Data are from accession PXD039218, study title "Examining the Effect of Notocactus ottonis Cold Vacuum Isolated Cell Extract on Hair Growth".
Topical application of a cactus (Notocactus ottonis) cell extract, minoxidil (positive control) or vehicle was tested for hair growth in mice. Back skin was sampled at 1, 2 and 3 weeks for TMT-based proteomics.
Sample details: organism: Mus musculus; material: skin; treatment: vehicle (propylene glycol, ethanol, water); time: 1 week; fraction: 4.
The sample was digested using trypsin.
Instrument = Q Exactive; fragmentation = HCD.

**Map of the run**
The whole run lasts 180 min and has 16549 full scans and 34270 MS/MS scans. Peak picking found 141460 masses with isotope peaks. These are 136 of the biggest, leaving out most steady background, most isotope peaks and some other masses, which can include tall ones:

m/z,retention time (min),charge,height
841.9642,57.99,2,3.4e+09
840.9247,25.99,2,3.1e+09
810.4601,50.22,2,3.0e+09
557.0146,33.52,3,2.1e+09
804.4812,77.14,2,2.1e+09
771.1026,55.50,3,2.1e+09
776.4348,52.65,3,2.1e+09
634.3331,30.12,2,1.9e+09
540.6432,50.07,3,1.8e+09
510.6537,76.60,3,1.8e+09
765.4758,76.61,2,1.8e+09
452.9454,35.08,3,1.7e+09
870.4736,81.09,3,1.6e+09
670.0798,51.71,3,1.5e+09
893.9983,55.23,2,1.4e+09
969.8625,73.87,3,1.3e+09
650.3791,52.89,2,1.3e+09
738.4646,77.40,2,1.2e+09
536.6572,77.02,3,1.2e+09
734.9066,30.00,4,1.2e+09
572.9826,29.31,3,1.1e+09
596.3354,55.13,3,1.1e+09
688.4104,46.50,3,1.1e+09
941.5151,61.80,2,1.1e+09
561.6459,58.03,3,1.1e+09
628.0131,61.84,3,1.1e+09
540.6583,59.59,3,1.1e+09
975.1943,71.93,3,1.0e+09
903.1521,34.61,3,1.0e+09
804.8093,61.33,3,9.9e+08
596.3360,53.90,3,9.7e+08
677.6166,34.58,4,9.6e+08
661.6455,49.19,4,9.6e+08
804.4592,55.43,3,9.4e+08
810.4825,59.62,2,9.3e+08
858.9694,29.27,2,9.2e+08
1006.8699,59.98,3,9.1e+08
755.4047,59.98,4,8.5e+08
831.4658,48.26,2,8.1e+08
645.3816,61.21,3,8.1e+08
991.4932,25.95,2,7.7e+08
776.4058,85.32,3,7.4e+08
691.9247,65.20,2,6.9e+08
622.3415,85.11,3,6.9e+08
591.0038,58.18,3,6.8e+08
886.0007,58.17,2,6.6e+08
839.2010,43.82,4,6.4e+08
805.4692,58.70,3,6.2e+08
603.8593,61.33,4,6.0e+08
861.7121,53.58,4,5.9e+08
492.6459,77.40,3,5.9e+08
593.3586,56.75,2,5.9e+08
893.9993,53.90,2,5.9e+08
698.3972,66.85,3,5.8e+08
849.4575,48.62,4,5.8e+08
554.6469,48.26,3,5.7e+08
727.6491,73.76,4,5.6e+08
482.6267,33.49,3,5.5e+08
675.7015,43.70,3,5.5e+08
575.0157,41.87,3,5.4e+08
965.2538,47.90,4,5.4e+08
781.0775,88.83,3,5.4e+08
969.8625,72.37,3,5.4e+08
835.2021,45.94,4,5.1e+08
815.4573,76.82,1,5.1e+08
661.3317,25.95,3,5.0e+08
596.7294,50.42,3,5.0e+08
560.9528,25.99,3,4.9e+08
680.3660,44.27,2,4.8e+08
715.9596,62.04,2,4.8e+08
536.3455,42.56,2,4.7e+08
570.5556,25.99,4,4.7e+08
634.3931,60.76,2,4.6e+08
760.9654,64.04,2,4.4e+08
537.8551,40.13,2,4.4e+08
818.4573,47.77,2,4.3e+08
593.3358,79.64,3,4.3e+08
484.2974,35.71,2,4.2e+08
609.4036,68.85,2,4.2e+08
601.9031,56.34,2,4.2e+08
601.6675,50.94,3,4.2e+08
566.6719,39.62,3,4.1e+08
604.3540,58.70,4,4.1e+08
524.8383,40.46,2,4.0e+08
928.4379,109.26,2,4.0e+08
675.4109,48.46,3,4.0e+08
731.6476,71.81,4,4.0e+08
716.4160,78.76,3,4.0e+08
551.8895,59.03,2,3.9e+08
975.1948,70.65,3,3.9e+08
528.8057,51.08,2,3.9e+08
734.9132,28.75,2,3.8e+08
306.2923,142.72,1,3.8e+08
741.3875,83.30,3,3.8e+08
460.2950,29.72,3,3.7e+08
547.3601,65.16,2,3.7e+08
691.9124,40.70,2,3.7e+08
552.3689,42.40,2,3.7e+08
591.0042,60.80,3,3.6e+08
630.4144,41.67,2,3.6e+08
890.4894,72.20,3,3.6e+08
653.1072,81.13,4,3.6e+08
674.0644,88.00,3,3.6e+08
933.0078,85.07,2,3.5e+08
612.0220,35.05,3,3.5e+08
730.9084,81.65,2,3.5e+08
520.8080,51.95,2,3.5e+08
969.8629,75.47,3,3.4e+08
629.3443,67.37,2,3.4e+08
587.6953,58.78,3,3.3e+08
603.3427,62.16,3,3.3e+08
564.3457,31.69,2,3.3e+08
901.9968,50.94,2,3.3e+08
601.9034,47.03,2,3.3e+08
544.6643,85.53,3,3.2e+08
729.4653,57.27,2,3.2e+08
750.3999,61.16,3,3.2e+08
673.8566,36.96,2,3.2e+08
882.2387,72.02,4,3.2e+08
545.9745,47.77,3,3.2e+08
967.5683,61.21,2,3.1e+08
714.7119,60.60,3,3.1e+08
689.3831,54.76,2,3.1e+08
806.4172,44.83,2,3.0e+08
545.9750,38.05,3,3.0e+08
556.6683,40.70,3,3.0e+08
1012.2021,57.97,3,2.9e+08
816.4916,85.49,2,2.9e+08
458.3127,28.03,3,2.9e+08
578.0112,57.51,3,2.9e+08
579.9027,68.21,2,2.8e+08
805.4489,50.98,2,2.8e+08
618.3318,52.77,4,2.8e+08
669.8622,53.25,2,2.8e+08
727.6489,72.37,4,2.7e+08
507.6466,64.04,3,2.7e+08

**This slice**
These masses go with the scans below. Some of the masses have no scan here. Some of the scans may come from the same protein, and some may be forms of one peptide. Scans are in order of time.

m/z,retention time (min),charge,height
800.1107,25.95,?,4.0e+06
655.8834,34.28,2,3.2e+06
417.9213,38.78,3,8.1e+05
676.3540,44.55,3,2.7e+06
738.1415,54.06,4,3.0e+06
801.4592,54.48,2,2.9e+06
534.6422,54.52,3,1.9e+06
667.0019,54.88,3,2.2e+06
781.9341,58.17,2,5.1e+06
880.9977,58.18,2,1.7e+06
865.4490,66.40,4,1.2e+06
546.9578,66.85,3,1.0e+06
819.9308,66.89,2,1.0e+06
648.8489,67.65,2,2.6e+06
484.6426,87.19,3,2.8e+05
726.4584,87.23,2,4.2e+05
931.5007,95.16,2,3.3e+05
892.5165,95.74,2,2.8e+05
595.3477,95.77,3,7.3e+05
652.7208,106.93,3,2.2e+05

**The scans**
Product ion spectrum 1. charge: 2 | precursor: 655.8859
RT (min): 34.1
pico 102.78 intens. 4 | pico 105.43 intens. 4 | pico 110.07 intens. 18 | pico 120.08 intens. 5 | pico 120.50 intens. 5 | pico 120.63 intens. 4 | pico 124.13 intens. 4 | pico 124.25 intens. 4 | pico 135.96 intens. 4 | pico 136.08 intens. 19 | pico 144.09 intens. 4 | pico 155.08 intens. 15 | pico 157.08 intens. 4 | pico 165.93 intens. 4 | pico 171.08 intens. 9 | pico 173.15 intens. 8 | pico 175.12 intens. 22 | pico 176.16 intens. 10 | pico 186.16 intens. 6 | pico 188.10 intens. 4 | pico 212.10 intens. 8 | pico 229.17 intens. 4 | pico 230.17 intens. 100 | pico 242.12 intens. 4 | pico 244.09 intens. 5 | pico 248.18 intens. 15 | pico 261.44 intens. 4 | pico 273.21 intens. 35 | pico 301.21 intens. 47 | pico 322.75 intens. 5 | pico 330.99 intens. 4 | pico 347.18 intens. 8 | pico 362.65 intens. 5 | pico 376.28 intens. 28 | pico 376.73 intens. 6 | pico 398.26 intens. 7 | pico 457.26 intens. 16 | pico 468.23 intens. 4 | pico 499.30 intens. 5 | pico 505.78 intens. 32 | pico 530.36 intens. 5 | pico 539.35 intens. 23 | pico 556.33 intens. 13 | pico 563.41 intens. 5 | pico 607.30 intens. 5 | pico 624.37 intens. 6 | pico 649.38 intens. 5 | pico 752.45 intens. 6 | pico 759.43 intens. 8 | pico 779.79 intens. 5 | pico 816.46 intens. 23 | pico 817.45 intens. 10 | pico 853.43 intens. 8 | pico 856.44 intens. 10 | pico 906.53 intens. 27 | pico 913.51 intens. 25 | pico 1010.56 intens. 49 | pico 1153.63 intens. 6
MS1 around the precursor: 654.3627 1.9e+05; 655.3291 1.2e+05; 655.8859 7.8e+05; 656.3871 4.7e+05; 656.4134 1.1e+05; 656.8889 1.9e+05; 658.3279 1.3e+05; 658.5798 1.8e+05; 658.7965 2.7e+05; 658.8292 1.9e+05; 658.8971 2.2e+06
Ion assignments: 230.17 is cleaved tag, 1010.56 is y7+, 301.21 is b1+, 273.21 is a1+, 505.78 is y7++, 376.28 is y1+, 913.51 is y6+, 816.46 is y5+, 539.35 is y2+, 136.08 is immonium Y, 457.26 is y6++, 155.08 is internal PG, 759.43 is y4+, 212.10 is internal PGG, 398.26 is b2+
Best hit: (tmt)-APPGGYYK(tmt)
Probability: 99%

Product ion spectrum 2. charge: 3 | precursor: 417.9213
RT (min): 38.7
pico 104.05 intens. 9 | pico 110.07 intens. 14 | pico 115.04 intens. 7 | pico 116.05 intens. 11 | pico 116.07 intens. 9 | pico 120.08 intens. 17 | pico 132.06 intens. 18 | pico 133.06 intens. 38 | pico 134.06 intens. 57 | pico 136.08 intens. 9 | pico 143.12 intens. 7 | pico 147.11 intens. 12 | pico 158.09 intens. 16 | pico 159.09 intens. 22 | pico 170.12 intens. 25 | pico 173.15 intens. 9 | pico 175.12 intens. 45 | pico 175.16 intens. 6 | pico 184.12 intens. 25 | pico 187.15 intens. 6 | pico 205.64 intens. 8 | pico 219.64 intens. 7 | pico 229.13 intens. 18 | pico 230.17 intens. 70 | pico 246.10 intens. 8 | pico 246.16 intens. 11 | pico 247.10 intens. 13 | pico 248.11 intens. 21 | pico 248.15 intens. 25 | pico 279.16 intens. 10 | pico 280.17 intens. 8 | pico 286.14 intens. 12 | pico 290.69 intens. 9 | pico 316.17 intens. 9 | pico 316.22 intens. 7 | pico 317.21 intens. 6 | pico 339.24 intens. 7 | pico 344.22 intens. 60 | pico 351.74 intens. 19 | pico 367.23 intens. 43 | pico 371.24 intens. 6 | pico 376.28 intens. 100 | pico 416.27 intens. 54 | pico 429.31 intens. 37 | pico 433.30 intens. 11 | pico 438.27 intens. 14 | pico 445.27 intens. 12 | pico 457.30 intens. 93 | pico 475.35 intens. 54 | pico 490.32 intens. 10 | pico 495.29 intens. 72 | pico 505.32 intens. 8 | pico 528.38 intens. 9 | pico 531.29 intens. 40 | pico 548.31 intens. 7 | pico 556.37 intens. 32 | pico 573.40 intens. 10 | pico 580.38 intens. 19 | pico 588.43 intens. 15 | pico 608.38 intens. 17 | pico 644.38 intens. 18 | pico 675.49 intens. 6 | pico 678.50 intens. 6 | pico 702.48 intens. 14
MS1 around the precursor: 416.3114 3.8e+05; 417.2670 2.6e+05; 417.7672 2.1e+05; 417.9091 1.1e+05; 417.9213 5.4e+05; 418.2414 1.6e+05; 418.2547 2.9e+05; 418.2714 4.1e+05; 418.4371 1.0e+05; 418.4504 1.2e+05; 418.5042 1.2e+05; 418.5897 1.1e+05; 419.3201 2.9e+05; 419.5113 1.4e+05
Ion assignments: 495.29 is b3+, 230.17 is cleaved tag, 416.27 is y4+, 175.12 is y1+, 367.23 is b1+, 531.29 is y5+, 248.15 is b3++, 184.12 is b1++, 580.38 is a4+, 229.13 is y2-NH3+, 644.38 is y6+, 608.38 is b4+, 158.09 is y1-NH3+, 438.27 is b2+, 110.07 is immonium H, 286.14 is internal LDG, 246.16 is y2+, 339.24 is a1+, 219.64 is b2++
Best hit: (tmt)-HAGLLDGLAR
Probability: 99%

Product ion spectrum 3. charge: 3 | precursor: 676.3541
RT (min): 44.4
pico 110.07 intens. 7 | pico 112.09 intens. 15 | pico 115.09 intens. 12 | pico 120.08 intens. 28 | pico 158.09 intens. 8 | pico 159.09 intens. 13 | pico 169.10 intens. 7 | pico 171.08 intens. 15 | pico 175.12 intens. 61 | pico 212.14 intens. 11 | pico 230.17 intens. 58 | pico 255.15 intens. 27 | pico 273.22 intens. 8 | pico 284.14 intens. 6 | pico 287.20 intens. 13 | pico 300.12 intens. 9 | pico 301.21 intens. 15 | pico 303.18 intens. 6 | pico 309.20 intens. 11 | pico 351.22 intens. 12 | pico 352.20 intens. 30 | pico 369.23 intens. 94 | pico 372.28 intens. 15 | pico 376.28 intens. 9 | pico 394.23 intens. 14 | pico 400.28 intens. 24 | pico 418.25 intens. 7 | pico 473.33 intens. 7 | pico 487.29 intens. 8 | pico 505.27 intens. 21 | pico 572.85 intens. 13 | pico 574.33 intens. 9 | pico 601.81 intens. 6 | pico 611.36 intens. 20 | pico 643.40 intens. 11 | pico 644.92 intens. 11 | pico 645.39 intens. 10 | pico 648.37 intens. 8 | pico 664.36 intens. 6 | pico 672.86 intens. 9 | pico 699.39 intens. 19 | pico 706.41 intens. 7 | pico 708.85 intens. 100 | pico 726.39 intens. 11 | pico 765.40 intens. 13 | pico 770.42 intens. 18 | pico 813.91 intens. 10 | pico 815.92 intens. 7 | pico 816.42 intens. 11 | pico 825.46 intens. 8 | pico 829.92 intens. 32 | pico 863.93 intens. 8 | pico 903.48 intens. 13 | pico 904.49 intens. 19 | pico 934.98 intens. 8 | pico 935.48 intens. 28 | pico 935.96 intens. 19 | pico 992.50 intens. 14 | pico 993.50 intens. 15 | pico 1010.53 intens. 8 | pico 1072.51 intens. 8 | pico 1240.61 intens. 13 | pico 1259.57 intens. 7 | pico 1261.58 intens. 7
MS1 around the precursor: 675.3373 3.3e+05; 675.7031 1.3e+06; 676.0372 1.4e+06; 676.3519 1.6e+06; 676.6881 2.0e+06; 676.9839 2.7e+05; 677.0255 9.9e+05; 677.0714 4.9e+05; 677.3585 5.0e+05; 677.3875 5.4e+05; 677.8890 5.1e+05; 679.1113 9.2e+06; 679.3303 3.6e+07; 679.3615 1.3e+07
Ion assignments: 708.85 is b11++, 369.23 is y3+, 175.12 is y1+, 230.17 is cleaved tag, 829.92 is b13++, 352.20 is y3-NH3+, 255.15 is y2-NH3+, 611.36 is y5+, 770.42 is b5-NH3+, 301.21 is b1+, 112.09 is immonium R-NH3, 394.23 is b5++, 1240.61 is y11+, 159.09 is immonium W, 765.40 is b12++, 351.22 is y3-H2O+, 726.39 is y6+, 574.33 is b3+, 158.09 is y1-NH3+, 825.46 is y7+, 863.93 is y15++, 273.22 is a1+, 487.29 is b2+, 1072.51 is y9+, 169.10 is internal PA, 601.81 is b9++
Best hit: (tmt)-AWSGRPASC(cam)VDLEPPR
Probability: 99%

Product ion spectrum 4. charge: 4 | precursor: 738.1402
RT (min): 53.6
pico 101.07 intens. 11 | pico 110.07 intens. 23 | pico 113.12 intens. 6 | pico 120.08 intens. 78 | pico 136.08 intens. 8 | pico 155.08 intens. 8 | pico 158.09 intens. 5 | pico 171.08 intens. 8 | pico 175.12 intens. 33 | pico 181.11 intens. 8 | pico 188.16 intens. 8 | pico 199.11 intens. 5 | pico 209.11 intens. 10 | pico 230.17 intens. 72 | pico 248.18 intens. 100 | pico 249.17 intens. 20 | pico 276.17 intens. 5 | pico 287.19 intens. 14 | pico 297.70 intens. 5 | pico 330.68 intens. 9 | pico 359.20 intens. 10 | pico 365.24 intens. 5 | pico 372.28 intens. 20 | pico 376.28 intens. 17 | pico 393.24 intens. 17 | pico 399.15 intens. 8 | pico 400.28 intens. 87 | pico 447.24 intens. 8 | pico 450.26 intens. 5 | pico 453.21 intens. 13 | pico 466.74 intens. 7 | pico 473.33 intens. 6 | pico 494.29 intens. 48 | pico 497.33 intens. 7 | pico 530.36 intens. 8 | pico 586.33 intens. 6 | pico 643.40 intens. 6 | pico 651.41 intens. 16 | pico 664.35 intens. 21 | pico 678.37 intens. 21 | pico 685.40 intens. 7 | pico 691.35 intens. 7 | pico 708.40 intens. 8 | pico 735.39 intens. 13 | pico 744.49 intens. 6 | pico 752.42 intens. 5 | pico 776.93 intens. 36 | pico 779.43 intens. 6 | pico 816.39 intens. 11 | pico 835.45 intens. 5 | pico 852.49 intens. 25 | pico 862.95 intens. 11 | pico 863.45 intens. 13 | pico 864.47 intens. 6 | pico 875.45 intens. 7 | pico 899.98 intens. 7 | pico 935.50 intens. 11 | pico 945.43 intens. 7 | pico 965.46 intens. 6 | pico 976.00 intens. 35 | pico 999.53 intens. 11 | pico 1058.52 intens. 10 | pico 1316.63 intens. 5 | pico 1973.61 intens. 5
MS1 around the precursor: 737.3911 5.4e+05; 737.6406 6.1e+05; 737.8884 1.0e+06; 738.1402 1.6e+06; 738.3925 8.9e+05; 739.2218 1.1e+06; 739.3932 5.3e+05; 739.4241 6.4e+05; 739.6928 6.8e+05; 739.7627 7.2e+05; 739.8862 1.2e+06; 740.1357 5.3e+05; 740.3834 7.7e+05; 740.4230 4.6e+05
Ion assignments: 400.28 is b2+, 120.08 is immonium F, 230.17 is cleaved tag, 776.93 is y10++, 976.00 is y14++, 175.12 is y1+, 852.49 is b7+, 110.07 is immonium H, 372.28 is a2+, 651.41 is b5+, 287.19 is b1+, 863.45 is y12++ isotope, 453.21 is y3+, 816.39 is y6+, 862.95 is y12++, 1058.52 is y8+, 155.08 is internal PG, 708.40 is y9++, 136.08 is immonium Y, 399.15 is internal PEGD, 497.33 is b3+, 945.43 is y7+, 835.45 is b7-NH3+, 158.09 is y1-NH3+
Best hit: (tmt)-GLPPGSNFPEGDHK(tmt)IEYTVYDR
Probability: 99%

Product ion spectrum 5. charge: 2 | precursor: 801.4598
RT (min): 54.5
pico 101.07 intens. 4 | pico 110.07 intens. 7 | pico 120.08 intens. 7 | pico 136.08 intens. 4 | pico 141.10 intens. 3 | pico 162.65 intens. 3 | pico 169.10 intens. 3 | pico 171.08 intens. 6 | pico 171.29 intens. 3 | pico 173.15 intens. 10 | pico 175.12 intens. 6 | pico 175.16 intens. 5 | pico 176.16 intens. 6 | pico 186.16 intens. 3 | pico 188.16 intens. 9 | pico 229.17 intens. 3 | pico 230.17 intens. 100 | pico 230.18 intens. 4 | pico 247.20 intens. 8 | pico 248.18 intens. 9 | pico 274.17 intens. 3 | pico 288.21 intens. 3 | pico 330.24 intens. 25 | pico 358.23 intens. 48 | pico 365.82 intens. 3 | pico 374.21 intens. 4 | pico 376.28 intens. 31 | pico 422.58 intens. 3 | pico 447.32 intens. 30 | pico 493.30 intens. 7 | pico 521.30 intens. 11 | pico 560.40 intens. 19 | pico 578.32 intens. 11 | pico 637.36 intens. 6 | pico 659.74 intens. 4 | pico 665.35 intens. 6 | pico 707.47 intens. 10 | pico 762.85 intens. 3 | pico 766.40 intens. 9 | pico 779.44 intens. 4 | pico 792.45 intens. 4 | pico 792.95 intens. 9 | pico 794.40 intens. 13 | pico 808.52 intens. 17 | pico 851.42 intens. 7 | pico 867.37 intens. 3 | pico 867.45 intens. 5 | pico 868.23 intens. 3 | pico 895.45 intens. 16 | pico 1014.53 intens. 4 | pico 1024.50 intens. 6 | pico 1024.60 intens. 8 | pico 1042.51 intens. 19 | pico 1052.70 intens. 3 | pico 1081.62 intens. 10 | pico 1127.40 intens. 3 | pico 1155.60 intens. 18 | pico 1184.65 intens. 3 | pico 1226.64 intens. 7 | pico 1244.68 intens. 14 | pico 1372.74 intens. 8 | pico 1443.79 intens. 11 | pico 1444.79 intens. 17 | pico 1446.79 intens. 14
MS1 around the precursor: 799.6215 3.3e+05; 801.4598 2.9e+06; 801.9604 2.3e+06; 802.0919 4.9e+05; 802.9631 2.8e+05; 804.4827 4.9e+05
Ion assignments: 230.17 is cleaved tag, 358.23 is b1+, 376.28 is y1+, 447.32 is y2+, 330.24 is a1+, 1042.51 is b7+, 560.40 is y3+, 1155.60 is b8+, 808.52 is y5+, 895.45 is b6+, 1244.68 is y9+, 794.40 is b5+, 521.30 is b2+, 578.32 is b3+, 707.47 is y4+, 1081.62 is y8+, 792.95 is precursor-NH3++, 766.40 is a5+, 1024.60 is y7+, 493.30 is a2+, 120.08 is immonium F, 1226.64 is b9+, 665.35 is b4+, 637.36 is a4+, 1024.50 is b7-H2O+, 867.45 is a6+, 136.08 is immonium Y, 101.07 is immonium Q, 1014.53 is a7+, 792.45 is precursor-H2O++
Best hit: (tmt)-QYGSETFLAK(tmt)
Probability: 99%

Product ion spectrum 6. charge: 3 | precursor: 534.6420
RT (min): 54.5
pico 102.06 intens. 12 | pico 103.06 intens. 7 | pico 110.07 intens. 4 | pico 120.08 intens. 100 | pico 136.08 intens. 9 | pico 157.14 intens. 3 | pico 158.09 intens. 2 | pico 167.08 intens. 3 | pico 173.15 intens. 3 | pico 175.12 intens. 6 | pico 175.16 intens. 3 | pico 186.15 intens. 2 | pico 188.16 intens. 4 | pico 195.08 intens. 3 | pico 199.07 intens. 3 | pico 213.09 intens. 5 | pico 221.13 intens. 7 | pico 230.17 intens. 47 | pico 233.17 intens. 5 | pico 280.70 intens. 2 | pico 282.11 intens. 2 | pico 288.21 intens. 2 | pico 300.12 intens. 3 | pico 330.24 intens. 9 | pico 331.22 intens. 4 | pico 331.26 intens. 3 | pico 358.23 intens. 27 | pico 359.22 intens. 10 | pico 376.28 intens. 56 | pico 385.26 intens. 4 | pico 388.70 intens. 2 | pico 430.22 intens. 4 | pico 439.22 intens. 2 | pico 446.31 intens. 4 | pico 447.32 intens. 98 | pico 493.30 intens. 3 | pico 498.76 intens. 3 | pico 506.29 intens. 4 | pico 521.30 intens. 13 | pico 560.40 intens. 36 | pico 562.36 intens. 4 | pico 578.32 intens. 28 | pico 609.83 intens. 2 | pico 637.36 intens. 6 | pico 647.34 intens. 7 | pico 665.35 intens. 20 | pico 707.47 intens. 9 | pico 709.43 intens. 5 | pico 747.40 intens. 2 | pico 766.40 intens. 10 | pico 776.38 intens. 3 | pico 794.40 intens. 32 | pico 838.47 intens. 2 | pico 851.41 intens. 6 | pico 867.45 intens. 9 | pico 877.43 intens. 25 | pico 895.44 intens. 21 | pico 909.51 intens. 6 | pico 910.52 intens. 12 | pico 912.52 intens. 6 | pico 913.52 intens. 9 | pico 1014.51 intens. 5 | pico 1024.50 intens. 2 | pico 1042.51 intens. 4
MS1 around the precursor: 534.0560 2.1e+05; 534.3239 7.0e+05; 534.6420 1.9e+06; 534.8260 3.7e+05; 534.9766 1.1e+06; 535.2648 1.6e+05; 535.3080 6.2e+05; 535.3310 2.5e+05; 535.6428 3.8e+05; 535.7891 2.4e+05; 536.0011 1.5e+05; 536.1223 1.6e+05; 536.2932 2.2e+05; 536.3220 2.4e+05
The same neutral mass as scan 5, in a different charge state and at about the same time. Recurring here: scan 5's b4+, b5+, b6+, b7+, y1+, y2+, y3+ and y4+.
Ion assignments: 120.08 is immonium F, 447.32 is y2+, 376.28 is y1+, 230.17 is cleaved tag, 560.40 is y3+, 794.40 is b5+, 578.32 is b3+, 358.23 is b1+, 877.43 is b6-H2O+, 895.44 is b6+, 665.35 is b4+, 521.30 is b2+, 102.06 is immonium E, 766.40 is a5+, 136.08 is immonium Y, 330.24 is a1+, 867.45 is a6+, 707.47 is y4+, 647.34 is b4-H2O+, 637.36 is a4+, 1042.51 is b7+, 493.30 is a2+, 776.38 is b5-H2O+, 1024.50 is b7-H2O+, 280.70 is y3++
Best hit: (tmt)-QYGSETFLAK(tmt)
Probability: 99%

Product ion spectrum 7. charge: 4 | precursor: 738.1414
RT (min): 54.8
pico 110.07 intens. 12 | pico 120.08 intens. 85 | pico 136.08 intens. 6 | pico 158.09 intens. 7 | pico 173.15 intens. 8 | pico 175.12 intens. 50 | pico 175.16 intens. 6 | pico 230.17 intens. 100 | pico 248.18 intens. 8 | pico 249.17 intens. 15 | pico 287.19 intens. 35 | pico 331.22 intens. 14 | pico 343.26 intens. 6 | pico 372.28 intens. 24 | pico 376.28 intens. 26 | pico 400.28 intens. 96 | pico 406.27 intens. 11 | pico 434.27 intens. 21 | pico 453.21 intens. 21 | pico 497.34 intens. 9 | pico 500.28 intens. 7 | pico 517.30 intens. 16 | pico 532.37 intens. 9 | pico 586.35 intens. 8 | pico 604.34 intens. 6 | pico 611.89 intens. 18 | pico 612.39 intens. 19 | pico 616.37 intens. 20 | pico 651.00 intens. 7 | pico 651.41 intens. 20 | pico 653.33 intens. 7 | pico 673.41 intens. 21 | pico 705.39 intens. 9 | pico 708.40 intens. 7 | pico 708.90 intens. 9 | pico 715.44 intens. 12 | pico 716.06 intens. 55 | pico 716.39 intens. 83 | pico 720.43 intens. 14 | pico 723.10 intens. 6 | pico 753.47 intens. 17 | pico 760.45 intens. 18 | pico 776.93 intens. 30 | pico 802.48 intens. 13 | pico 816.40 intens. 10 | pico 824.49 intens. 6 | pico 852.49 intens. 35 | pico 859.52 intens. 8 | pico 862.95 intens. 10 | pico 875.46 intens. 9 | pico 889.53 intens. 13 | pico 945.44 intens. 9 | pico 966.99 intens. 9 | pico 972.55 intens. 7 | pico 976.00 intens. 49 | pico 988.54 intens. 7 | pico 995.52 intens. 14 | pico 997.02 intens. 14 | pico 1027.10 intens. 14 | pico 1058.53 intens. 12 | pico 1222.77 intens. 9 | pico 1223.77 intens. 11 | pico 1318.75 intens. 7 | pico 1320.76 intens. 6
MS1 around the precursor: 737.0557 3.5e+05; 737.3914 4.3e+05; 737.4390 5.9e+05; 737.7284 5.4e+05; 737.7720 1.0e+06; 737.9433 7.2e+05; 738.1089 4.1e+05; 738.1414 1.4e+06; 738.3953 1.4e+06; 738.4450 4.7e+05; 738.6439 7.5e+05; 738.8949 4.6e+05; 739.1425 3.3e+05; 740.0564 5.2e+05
Same precursor as scan 4. Recurring here: that scan's y3+, y6+, y7+, y8+, y9++, y10++, y12++ and y14++.
Ion assignments: 230.17 is cleaved tag, 400.28 is b2+, 120.08 is immonium F, 175.12 is y1+, 976.00 is y14++, 852.49 is b7+, 287.19 is b1+, 776.93 is y10++, 372.28 is a2+, 453.21 is y3+, 651.41 is b5+, 720.43 is b6-H2O+, 110.07 is immonium H, 1058.53 is y8+, 816.40 is y6+, 862.95 is y12++, 945.44 is y7+, 497.34 is b3+, 708.90 is y9++ isotope, 966.99 is y14-H2O++, 653.33 is y5+, 708.40 is y9++, 158.09 is y1-NH3+, 651.00 is y14+++, 824.49 is a7+, 136.08 is immonium Y
Best hit: (tmt)-GLPPGSNFPEGDHK(tmt)IEYTVYDR
Probability: 99%

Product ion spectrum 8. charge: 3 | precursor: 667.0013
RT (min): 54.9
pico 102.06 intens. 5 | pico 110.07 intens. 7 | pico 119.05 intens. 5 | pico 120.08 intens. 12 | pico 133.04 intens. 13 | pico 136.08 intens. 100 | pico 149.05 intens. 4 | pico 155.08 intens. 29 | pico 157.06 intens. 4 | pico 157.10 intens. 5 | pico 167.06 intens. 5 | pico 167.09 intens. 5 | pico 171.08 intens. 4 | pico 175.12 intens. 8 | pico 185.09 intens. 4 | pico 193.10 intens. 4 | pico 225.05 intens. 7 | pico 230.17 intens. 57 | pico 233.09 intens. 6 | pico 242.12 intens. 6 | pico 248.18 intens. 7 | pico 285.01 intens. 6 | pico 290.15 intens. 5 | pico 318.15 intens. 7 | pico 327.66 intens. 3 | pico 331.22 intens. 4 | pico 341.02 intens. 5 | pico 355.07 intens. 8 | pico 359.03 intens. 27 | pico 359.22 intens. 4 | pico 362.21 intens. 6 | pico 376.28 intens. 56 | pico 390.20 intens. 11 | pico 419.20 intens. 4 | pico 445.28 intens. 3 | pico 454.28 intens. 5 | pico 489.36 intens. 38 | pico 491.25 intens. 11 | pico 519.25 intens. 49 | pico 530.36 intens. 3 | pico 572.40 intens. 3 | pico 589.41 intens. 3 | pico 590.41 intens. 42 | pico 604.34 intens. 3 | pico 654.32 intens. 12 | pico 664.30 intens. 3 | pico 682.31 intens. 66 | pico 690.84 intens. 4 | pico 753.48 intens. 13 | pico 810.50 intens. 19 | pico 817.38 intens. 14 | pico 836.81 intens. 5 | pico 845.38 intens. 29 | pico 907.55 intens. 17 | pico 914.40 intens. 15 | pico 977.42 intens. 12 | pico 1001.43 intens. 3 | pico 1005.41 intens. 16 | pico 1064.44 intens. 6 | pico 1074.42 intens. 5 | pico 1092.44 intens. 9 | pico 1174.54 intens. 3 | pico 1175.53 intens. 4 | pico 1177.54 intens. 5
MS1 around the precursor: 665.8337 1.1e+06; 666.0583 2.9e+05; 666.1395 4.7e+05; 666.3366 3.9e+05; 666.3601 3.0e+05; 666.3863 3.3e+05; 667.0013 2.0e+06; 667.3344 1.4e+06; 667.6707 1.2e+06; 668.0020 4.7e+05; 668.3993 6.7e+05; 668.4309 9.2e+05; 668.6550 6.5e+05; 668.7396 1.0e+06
Ion assignments: 136.08 is immonium Y, 682.31 is b3+, 230.17 is cleaved tag, 376.28 is y1+, 519.25 is b2+, 590.41 is y3+, 489.36 is y2+, 155.08 is internal PG, 845.38 is b4+, 810.50 is y5+, 907.55 is y6+, 1005.41 is b5+, 817.38 is a4+, 753.48 is y4+, 133.04 is immonium C(cam), 654.32 is a3+, 977.42 is a5+, 491.25 is a2+, 390.20 is b1+, 1092.44 is b6+, 318.15 is internal PGY, 1064.44 is a6+, 242.12 is internal SPG, 362.21 is a1+, 454.28 is y6++, 102.06 is immonium E, 157.10 is internal SP-CO, 1074.42 is b6-H2O+, 185.09 is internal SP, 419.20 is internal PGYT, 572.40 is y3-H2O+, 445.28 is y6-H2O++, 664.30 is b3-H2O+
Best hit: (tmt)-C(cam)EYYC(cam)SPGYTLK(tmt)
Probability: 99%

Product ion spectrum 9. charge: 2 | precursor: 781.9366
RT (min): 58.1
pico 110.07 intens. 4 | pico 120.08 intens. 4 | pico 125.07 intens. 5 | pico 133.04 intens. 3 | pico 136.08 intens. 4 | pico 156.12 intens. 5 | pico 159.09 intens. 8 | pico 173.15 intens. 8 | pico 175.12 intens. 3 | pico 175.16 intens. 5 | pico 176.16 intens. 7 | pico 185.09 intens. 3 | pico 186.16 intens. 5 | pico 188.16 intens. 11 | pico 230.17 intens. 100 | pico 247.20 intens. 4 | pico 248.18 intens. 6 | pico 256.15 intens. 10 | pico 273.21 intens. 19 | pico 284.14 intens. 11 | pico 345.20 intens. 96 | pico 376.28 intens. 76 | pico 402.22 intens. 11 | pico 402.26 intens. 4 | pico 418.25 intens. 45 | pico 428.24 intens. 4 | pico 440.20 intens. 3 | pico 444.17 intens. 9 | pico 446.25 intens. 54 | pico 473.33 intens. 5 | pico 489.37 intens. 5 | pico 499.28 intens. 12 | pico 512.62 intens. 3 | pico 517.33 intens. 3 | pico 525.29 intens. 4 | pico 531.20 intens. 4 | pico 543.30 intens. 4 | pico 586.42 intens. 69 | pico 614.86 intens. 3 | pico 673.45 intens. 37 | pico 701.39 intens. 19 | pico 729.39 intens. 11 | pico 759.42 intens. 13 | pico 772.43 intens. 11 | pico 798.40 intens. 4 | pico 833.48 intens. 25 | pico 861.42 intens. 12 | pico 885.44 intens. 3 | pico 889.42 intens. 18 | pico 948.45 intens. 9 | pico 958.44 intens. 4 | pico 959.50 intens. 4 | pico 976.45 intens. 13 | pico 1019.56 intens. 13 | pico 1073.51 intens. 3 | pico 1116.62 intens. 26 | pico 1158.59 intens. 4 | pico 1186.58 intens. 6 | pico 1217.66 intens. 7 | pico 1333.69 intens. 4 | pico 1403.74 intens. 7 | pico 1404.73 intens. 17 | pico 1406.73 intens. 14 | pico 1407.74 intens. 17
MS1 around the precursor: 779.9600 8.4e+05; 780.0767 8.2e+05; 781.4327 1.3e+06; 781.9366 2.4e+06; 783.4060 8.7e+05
Ion assignments: 230.17 is cleaved tag, 345.20 is b1+, 376.28 is y1+, 586.42 is y3+, 446.25 is b2+, 418.25 is a2+, 673.45 is y4+, 1116.62 is y7+, 833.48 is y5+, 701.39 is a4+, 889.42 is b5+, 976.45 is b6+, 1019.56 is y6+, 861.42 is a5+, 284.14 is internal PW, 729.39 is b4+, 772.43 is precursor-H2O++, 256.15 is internal PW-CO, 948.45 is a6+, 444.17 is internal PWC(cam), 159.09 is immonium W, 1217.66 is y8+, 1186.58 is b8+, 489.37 is y2+, 958.44 is b6-H2O+, 428.24 is b2-H2O+, 543.30 is b3+, 525.29 is b3-H2O+, 1158.59 is a8+, 531.20 is internal PWC(cam)S, 185.09 is internal SP, 133.04 is immonium C(cam), 1073.51 is b7+
Best hit: (tmt)-DTPWC(cam)SPIK(tmt) as its M+1 isotope
Probability: 99%

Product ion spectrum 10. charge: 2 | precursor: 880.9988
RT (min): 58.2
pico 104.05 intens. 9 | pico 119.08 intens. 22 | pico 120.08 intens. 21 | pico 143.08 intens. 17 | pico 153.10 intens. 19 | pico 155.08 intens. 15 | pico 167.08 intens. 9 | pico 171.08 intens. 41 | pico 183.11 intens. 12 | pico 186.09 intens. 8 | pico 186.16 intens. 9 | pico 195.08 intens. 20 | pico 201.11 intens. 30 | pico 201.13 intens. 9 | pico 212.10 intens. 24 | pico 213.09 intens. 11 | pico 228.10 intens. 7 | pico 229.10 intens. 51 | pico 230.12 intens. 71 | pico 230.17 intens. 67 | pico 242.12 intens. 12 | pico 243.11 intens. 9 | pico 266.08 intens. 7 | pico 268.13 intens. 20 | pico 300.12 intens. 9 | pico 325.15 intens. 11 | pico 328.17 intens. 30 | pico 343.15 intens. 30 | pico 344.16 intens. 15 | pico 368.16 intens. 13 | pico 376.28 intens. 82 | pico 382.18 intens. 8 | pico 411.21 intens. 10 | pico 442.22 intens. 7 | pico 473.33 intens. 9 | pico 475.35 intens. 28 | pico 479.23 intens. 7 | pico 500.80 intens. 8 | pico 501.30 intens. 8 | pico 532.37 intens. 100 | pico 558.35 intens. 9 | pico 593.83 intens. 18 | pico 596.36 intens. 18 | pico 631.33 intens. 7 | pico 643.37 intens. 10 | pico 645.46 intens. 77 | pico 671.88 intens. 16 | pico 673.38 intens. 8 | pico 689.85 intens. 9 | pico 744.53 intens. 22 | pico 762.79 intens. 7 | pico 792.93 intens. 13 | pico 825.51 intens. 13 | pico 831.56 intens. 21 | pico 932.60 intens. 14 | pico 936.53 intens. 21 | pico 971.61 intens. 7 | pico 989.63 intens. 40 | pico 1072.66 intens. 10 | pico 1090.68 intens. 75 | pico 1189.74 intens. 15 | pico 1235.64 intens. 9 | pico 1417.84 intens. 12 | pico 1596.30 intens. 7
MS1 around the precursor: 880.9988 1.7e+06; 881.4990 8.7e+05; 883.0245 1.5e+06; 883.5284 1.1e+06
Ion assignments: 532.37 is y3+, 376.28 is y1+, 645.46 is y4+, 1090.68 is y9+, 230.12 is b2+, 230.17 is cleaved tag, 229.10 is internal PM, 989.63 is y8+, 343.15 is internal NPM, 328.17 is internal PMV, 201.11 is internal PM-CO, 475.35 is y2+, 212.10 is b2-H2O+, 744.53 is y5+, 831.56 is y6+, 1189.74 is y10+, 344.16 is b3+, 932.60 is y7+, 183.11 is internal VT-H2O, 1417.84 is y12+, 213.09 is b2-NH3+, 1072.66 is y9-H2O+, 104.05 is immonium M, 201.13 is internal VT, 243.11 is internal QN, 442.22 is internal NPMV, 971.61 is y8-H2O+
Best hit: TQNPMVTGTSVLGVK(tmt)
Probability: 99%

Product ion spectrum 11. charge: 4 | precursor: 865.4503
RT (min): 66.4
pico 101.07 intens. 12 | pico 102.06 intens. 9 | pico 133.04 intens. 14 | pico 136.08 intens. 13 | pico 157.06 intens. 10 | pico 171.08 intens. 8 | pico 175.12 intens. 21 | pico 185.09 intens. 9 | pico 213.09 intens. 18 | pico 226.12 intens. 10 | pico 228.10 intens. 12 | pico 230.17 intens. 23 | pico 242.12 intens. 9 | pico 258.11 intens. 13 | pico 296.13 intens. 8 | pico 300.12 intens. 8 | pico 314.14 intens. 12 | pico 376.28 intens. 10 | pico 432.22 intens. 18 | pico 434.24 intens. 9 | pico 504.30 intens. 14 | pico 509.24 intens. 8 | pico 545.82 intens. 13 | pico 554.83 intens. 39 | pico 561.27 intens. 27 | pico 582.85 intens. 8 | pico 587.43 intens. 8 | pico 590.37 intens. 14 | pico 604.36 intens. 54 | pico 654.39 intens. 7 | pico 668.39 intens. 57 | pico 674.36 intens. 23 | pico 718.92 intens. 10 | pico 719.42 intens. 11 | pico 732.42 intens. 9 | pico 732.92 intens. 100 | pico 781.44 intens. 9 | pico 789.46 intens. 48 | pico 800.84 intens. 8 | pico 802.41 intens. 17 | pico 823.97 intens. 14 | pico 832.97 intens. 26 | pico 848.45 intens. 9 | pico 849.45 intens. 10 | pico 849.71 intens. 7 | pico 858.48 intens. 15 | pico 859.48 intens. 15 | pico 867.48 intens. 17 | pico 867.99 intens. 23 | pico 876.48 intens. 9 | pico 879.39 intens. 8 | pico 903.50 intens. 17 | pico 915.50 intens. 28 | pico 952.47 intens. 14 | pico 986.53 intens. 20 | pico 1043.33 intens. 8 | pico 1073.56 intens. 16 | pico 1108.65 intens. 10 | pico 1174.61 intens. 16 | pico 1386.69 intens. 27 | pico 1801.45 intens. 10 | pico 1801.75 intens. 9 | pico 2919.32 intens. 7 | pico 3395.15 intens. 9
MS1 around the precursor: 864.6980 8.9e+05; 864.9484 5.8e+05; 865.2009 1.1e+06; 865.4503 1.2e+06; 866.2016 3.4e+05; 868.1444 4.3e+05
Ion assignments: 732.92 is b8++, 668.39 is b7++, 604.36 is b6++, 789.46 is b9++, 554.83 is b5++, 915.50 is y7+, 561.27 is y4+, 1386.69 is y12+, 832.97 is b10++, 867.99 is b11-H2O++ isotope, 674.36 is y5+, 230.17 is cleaved tag, 175.12 is y1+, 986.53 is y8+, 432.22 is y3+, 213.09 is internal PD, 867.48 is b11-H2O++, 802.41 is y6+, 903.50 is b12-NH3++, 1174.61 is y10+, 1073.56 is y9+, 504.30 is b4++, 133.04 is immonium C(cam), 823.97 is b10-H2O++, 258.11 is internal EQ, 136.08 is immonium Y, 545.82 is b5-H2O++, 314.14 is internal PDT, 101.07 is immonium Q, 1108.65 is b5+, 185.09 is internal SP, 876.48 is b11++, 102.06 is immonium E, 296.13 is internal PDT-H2O, 300.12 is internal SPD, 587.43 is b1+
Best hit: (tmt)-K(tmt)YEQTVQELSSAC(cam)SPDTSALQLEQER as its M+3 isotope
Probability: 99%

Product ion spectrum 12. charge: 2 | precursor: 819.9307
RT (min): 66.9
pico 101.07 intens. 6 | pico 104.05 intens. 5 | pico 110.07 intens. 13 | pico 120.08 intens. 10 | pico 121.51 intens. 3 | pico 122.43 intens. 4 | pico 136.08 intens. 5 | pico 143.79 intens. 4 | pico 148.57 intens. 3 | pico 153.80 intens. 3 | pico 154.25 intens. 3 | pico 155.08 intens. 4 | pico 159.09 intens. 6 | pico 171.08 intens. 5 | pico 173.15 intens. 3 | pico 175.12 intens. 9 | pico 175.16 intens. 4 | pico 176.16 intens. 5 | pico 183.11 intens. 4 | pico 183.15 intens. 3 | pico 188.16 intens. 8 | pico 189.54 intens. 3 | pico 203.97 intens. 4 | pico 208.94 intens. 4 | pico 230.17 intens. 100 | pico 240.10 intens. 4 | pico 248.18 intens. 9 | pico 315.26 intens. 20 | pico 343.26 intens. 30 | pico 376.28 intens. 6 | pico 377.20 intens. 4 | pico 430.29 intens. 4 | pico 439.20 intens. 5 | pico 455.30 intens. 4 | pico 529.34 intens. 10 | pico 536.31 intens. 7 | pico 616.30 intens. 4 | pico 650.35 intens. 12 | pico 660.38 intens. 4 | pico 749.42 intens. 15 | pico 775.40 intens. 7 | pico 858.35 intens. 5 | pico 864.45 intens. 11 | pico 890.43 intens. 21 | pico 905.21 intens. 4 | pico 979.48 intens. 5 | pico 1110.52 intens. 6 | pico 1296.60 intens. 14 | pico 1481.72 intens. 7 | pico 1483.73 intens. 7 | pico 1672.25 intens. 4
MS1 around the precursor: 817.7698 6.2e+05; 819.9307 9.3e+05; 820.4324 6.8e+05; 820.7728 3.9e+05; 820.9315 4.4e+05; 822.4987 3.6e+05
Ion assignments: 230.17 is cleaved tag, 343.26 is b1+, 890.43 is b5+, 315.26 is a1+, 749.42 is y4+, 1296.60 is y8+, 650.35 is y3+, 864.45 is y5+, 529.34 is b2+, 775.40 is b4+, 536.31 is y2+, 159.09 is immonium W, 376.28 is y1+, 1110.52 is y7+, 979.48 is y6+, 104.05 is immonium M, 660.38 is b3+
Best hit: (tmt)-IWMDDVNC(cam)K(tmt)
Probability: 99%

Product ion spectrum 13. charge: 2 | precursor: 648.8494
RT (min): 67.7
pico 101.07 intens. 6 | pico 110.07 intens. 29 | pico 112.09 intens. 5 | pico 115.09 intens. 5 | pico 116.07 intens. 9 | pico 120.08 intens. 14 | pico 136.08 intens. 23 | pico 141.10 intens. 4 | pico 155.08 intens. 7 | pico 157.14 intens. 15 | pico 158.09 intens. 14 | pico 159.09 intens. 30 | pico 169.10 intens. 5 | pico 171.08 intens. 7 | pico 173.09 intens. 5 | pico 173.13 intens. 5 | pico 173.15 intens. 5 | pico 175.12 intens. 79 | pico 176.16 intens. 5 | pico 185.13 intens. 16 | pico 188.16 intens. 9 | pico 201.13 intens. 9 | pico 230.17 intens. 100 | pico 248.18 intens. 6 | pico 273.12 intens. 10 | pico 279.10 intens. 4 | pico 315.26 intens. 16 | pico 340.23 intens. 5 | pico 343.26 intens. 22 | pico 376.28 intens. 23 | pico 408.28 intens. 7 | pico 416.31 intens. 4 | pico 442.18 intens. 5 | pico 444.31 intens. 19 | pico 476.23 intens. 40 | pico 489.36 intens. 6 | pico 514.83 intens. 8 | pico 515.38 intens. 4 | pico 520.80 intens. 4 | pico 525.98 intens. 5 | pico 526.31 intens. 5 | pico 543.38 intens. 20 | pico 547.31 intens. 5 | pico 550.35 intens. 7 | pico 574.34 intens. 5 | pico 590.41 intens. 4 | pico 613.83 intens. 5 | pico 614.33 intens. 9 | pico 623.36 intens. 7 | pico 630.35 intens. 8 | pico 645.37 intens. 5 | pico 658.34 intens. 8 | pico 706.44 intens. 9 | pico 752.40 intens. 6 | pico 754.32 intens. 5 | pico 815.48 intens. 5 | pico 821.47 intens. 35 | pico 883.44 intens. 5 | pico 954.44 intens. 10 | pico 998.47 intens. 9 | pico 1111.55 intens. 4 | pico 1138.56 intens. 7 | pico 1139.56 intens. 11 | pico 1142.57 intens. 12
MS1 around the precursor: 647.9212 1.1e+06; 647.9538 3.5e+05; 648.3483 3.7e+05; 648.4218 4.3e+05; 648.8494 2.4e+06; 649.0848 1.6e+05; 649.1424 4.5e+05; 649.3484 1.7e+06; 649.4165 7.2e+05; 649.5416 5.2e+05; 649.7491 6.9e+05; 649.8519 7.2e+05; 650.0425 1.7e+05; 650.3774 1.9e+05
Ion assignments: 230.17 is cleaved tag, 175.12 is y1+, 476.23 is y3+, 821.47 is b5+, 159.09 is immonium W, 136.08 is immonium Y, 343.26 is b1+, 543.38 is b3+, 444.31 is b2+, 315.26 is a1+, 158.09 is y1-NH3+, 954.44 is y7+, 273.12 is y2-NH3+, 706.44 is b4+, 201.13 is internal TV, 173.13 is internal TV-CO, 112.09 is immonium R-NH3, 754.32 is y5+, 515.38 is a3+, 416.31 is a2+, 279.10 is internal YD
Best hit: (tmt)-LTVYDWDR
Probability: 99%

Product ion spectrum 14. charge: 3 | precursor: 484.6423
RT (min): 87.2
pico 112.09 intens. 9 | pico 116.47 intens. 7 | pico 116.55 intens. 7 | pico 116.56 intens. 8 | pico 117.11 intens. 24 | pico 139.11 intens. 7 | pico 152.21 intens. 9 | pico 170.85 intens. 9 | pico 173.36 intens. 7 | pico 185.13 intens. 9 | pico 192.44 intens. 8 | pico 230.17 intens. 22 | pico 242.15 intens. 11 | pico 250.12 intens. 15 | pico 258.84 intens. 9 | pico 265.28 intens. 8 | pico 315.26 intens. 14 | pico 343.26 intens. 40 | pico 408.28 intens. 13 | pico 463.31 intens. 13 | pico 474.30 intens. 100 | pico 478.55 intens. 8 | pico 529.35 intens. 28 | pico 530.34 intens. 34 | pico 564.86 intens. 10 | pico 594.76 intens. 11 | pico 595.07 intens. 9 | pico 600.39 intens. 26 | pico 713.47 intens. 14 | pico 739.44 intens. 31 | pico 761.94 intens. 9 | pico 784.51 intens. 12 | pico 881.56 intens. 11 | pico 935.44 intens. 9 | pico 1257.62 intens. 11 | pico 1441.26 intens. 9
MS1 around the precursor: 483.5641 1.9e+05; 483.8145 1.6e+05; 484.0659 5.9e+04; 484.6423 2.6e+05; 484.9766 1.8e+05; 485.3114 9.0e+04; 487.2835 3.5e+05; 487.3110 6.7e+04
Ion assignments: 474.30 is b2+, 343.26 is b1+, 739.44 is b5+, 529.35 is y4+, 600.39 is y5+, 230.17 is cleaved tag, 315.26 is a1+, 713.47 is y6+, 784.51 is y7+, 242.15 is internal LQ, 881.56 is y8+, 185.13 is internal AL, 112.09 is immonium R-NH3
Best hit: (tmt)-IMPPALALQLR
Probability: 99%

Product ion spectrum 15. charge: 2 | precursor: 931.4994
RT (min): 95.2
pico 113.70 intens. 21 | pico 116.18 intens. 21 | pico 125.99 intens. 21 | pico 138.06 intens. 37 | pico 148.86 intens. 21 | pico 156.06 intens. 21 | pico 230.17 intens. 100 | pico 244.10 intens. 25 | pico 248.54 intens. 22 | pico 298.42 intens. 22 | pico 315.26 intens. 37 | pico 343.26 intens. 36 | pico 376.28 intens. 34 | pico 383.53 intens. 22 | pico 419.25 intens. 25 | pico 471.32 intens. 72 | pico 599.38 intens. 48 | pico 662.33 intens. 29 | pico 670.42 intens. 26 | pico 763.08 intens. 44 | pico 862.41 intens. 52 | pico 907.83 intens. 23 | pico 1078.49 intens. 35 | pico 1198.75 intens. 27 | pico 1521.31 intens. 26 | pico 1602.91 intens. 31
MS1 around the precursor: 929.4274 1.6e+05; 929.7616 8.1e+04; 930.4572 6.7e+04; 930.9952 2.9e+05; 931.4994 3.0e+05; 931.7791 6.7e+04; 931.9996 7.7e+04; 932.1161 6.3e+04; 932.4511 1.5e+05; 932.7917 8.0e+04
Ion assignments: 230.17 is cleaved tag, 471.32 is b2+, 862.41 is y7+, 599.38 is b3+, 315.26 is a1+, 343.26 is b1+, 1078.49 is y9+, 662.33 is y5+, 670.42 is b4+, 244.10 is internal EN, 419.25 is y3+
Best hit: (tmt)-LQQALTDAENEIMR as its M+1 isotope
Probability: 99%

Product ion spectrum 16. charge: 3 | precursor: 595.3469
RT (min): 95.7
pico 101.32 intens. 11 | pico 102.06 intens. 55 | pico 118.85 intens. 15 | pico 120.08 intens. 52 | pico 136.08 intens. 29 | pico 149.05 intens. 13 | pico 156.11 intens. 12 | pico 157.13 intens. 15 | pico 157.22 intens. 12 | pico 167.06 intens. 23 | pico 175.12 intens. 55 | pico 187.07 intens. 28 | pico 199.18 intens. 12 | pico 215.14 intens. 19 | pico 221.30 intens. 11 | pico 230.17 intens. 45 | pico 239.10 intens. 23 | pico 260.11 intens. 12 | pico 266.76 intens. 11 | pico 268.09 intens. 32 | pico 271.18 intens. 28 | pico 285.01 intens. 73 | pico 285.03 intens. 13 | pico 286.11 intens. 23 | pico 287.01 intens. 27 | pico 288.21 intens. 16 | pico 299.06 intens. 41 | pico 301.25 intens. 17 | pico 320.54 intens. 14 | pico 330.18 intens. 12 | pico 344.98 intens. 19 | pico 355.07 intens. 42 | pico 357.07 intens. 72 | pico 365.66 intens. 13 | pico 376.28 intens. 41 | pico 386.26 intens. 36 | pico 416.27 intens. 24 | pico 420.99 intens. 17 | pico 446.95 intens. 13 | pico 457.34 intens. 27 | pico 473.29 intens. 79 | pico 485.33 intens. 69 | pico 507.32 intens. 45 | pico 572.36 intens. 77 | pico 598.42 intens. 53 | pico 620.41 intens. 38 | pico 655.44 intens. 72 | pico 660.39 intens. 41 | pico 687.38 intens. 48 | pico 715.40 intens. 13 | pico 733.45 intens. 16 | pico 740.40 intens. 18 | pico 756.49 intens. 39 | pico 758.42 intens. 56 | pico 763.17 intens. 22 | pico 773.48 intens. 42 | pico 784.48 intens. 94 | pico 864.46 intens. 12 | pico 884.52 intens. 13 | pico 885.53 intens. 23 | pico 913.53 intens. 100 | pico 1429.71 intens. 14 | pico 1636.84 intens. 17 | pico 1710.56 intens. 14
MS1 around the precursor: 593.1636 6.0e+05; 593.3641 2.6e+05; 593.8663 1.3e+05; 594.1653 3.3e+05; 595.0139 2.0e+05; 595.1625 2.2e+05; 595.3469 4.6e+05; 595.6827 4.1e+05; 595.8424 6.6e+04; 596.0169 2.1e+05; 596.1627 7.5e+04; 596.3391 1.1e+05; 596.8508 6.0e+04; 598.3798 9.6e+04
Ion assignments: 913.53 is b7+, 784.48 is b6+, 473.29 is y5+, 572.36 is y6+, 655.44 is b5+, 485.33 is b3+, 758.42 is y8+, 102.06 is immonium E, 175.12 is y1+, 598.42 is b4+, 687.38 is y7+, 230.17 is cleaved tag, 756.49 is a6+, 386.26 is b2+, 271.18 is y2-NH3+, 187.07 is internal GE, 457.34 is a3+, 416.27 is y4+, 885.53 is a7+, 301.25 is a1+, 288.21 is y2+
Best hit: (tmt)-VGVLGEELADVGGALR
Probability: 99%

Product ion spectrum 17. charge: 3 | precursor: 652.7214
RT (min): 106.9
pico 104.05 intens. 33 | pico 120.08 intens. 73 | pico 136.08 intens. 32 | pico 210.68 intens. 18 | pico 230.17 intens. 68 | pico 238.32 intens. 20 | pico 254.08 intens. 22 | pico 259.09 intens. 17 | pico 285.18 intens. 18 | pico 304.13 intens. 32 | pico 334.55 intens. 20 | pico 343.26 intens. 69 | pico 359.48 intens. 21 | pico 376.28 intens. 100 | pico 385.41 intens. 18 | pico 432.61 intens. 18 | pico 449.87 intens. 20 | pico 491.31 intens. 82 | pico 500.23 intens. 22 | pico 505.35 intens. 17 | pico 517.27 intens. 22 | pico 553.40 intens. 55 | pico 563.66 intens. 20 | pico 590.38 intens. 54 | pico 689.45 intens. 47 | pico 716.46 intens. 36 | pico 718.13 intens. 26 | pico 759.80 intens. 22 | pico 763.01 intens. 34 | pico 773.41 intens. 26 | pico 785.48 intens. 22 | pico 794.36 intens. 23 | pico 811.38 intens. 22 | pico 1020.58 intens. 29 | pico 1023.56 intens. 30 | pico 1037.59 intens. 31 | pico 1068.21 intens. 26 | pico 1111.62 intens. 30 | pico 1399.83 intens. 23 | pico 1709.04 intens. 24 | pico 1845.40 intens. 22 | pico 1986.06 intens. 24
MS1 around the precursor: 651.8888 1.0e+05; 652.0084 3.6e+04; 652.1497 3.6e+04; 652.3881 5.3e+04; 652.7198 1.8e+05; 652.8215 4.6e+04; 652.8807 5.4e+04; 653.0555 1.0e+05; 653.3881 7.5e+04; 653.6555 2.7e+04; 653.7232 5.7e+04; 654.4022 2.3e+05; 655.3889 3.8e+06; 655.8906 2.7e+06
Ion assignments: 376.28 is y1+, 491.31 is y2+, 120.08 is immonium F, 343.26 is b1+, 230.17 is cleaved tag, 553.40 is b3+, 590.38 is y3+, 689.45 is y4+, 716.46 is b4+, 104.05 is immonium M, 136.08 is immonium Y, 1037.59 is b7+, 785.48 is b5-H2O+
Best hit: (tmt)-IPLYSFSMVVVDK(tmt)
Probability: 99%

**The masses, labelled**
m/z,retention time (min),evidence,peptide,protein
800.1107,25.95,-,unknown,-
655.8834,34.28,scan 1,(tmt)-APPGGYYK(tmt),Srpx
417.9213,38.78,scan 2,(tmt)-HAGLLDGLAR,Scara5
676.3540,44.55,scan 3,(tmt)-AWSGRPASC(cam)VDLEPPR,Srpx
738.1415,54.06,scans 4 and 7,(tmt)-GLPPGSNFPEGDHK(tmt)IEYTVYDR,Srpx
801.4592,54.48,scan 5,(tmt)-QYGSETFLAK(tmt),Cct8
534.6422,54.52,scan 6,(tmt)-QYGSETFLAK(tmt),Cct8
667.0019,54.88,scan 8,(tmt)-C(cam)EYYC(cam)SPGYTLK(tmt),Srpx
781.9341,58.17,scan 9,(tmt)-DTPWC(cam)SPIK(tmt) as its M+1 isotope,Srpx
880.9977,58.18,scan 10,TQNPMVTGTSVLGVK(tmt),Psmb4
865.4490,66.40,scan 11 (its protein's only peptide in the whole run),(tmt)-K(tmt)YEQTVQELSSAC(cam)SPDTSALQLEQER as its M+3 isotope,Trip11 (rests on one peptide)
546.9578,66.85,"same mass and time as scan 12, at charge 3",(tmt)-IWMDDVNC(cam)K(tmt),Scara5
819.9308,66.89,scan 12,(tmt)-IWMDDVNC(cam)K(tmt),Scara5
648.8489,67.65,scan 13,(tmt)-LTVYDWDR,Myof
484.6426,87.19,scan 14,(tmt)-IMPPALALQLR,Srpx
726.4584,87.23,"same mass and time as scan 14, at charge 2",(tmt)-IMPPALALQLR,Srpx
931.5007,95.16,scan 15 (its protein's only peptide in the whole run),(tmt)-LQQALTDAENEIMR as its M+1 isotope,Trip11 (rests on one peptide)
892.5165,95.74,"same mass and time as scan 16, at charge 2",(tmt)-VGVLGEELADVGGALR,Scara5
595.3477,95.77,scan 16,(tmt)-VGVLGEELADVGGALR,Scara5
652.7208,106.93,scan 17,(tmt)-IPLYSFSMVVVDK(tmt),Srpx

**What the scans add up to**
- Scans 1, 3, 4, 7, 8, 9, 14 and 17: 7 peptides of Sushi-repeat-containing protein SRPX (Srpx, Q9R0M3, Mus musculus). These scans cover residues 53-61, 71-78, 143-154, 166-181, 223-244, 394-404 and 409-421 of its 464 residues.
- Scans 2, 12 and 16: 3 peptides of Scavenger receptor class A member 5 (Scara5, Q8K299, Mus musculus). These scans cover residues 202-211, 213-228 and 451-459 of its 491 residues.
- Scans 11 and 15: 2 peptides of Thyroid hormone receptor interactor 11 (Trip11, B2RY51, Mus musculus). These scans cover residues 390-403 and 735-760 of its 1976 residues.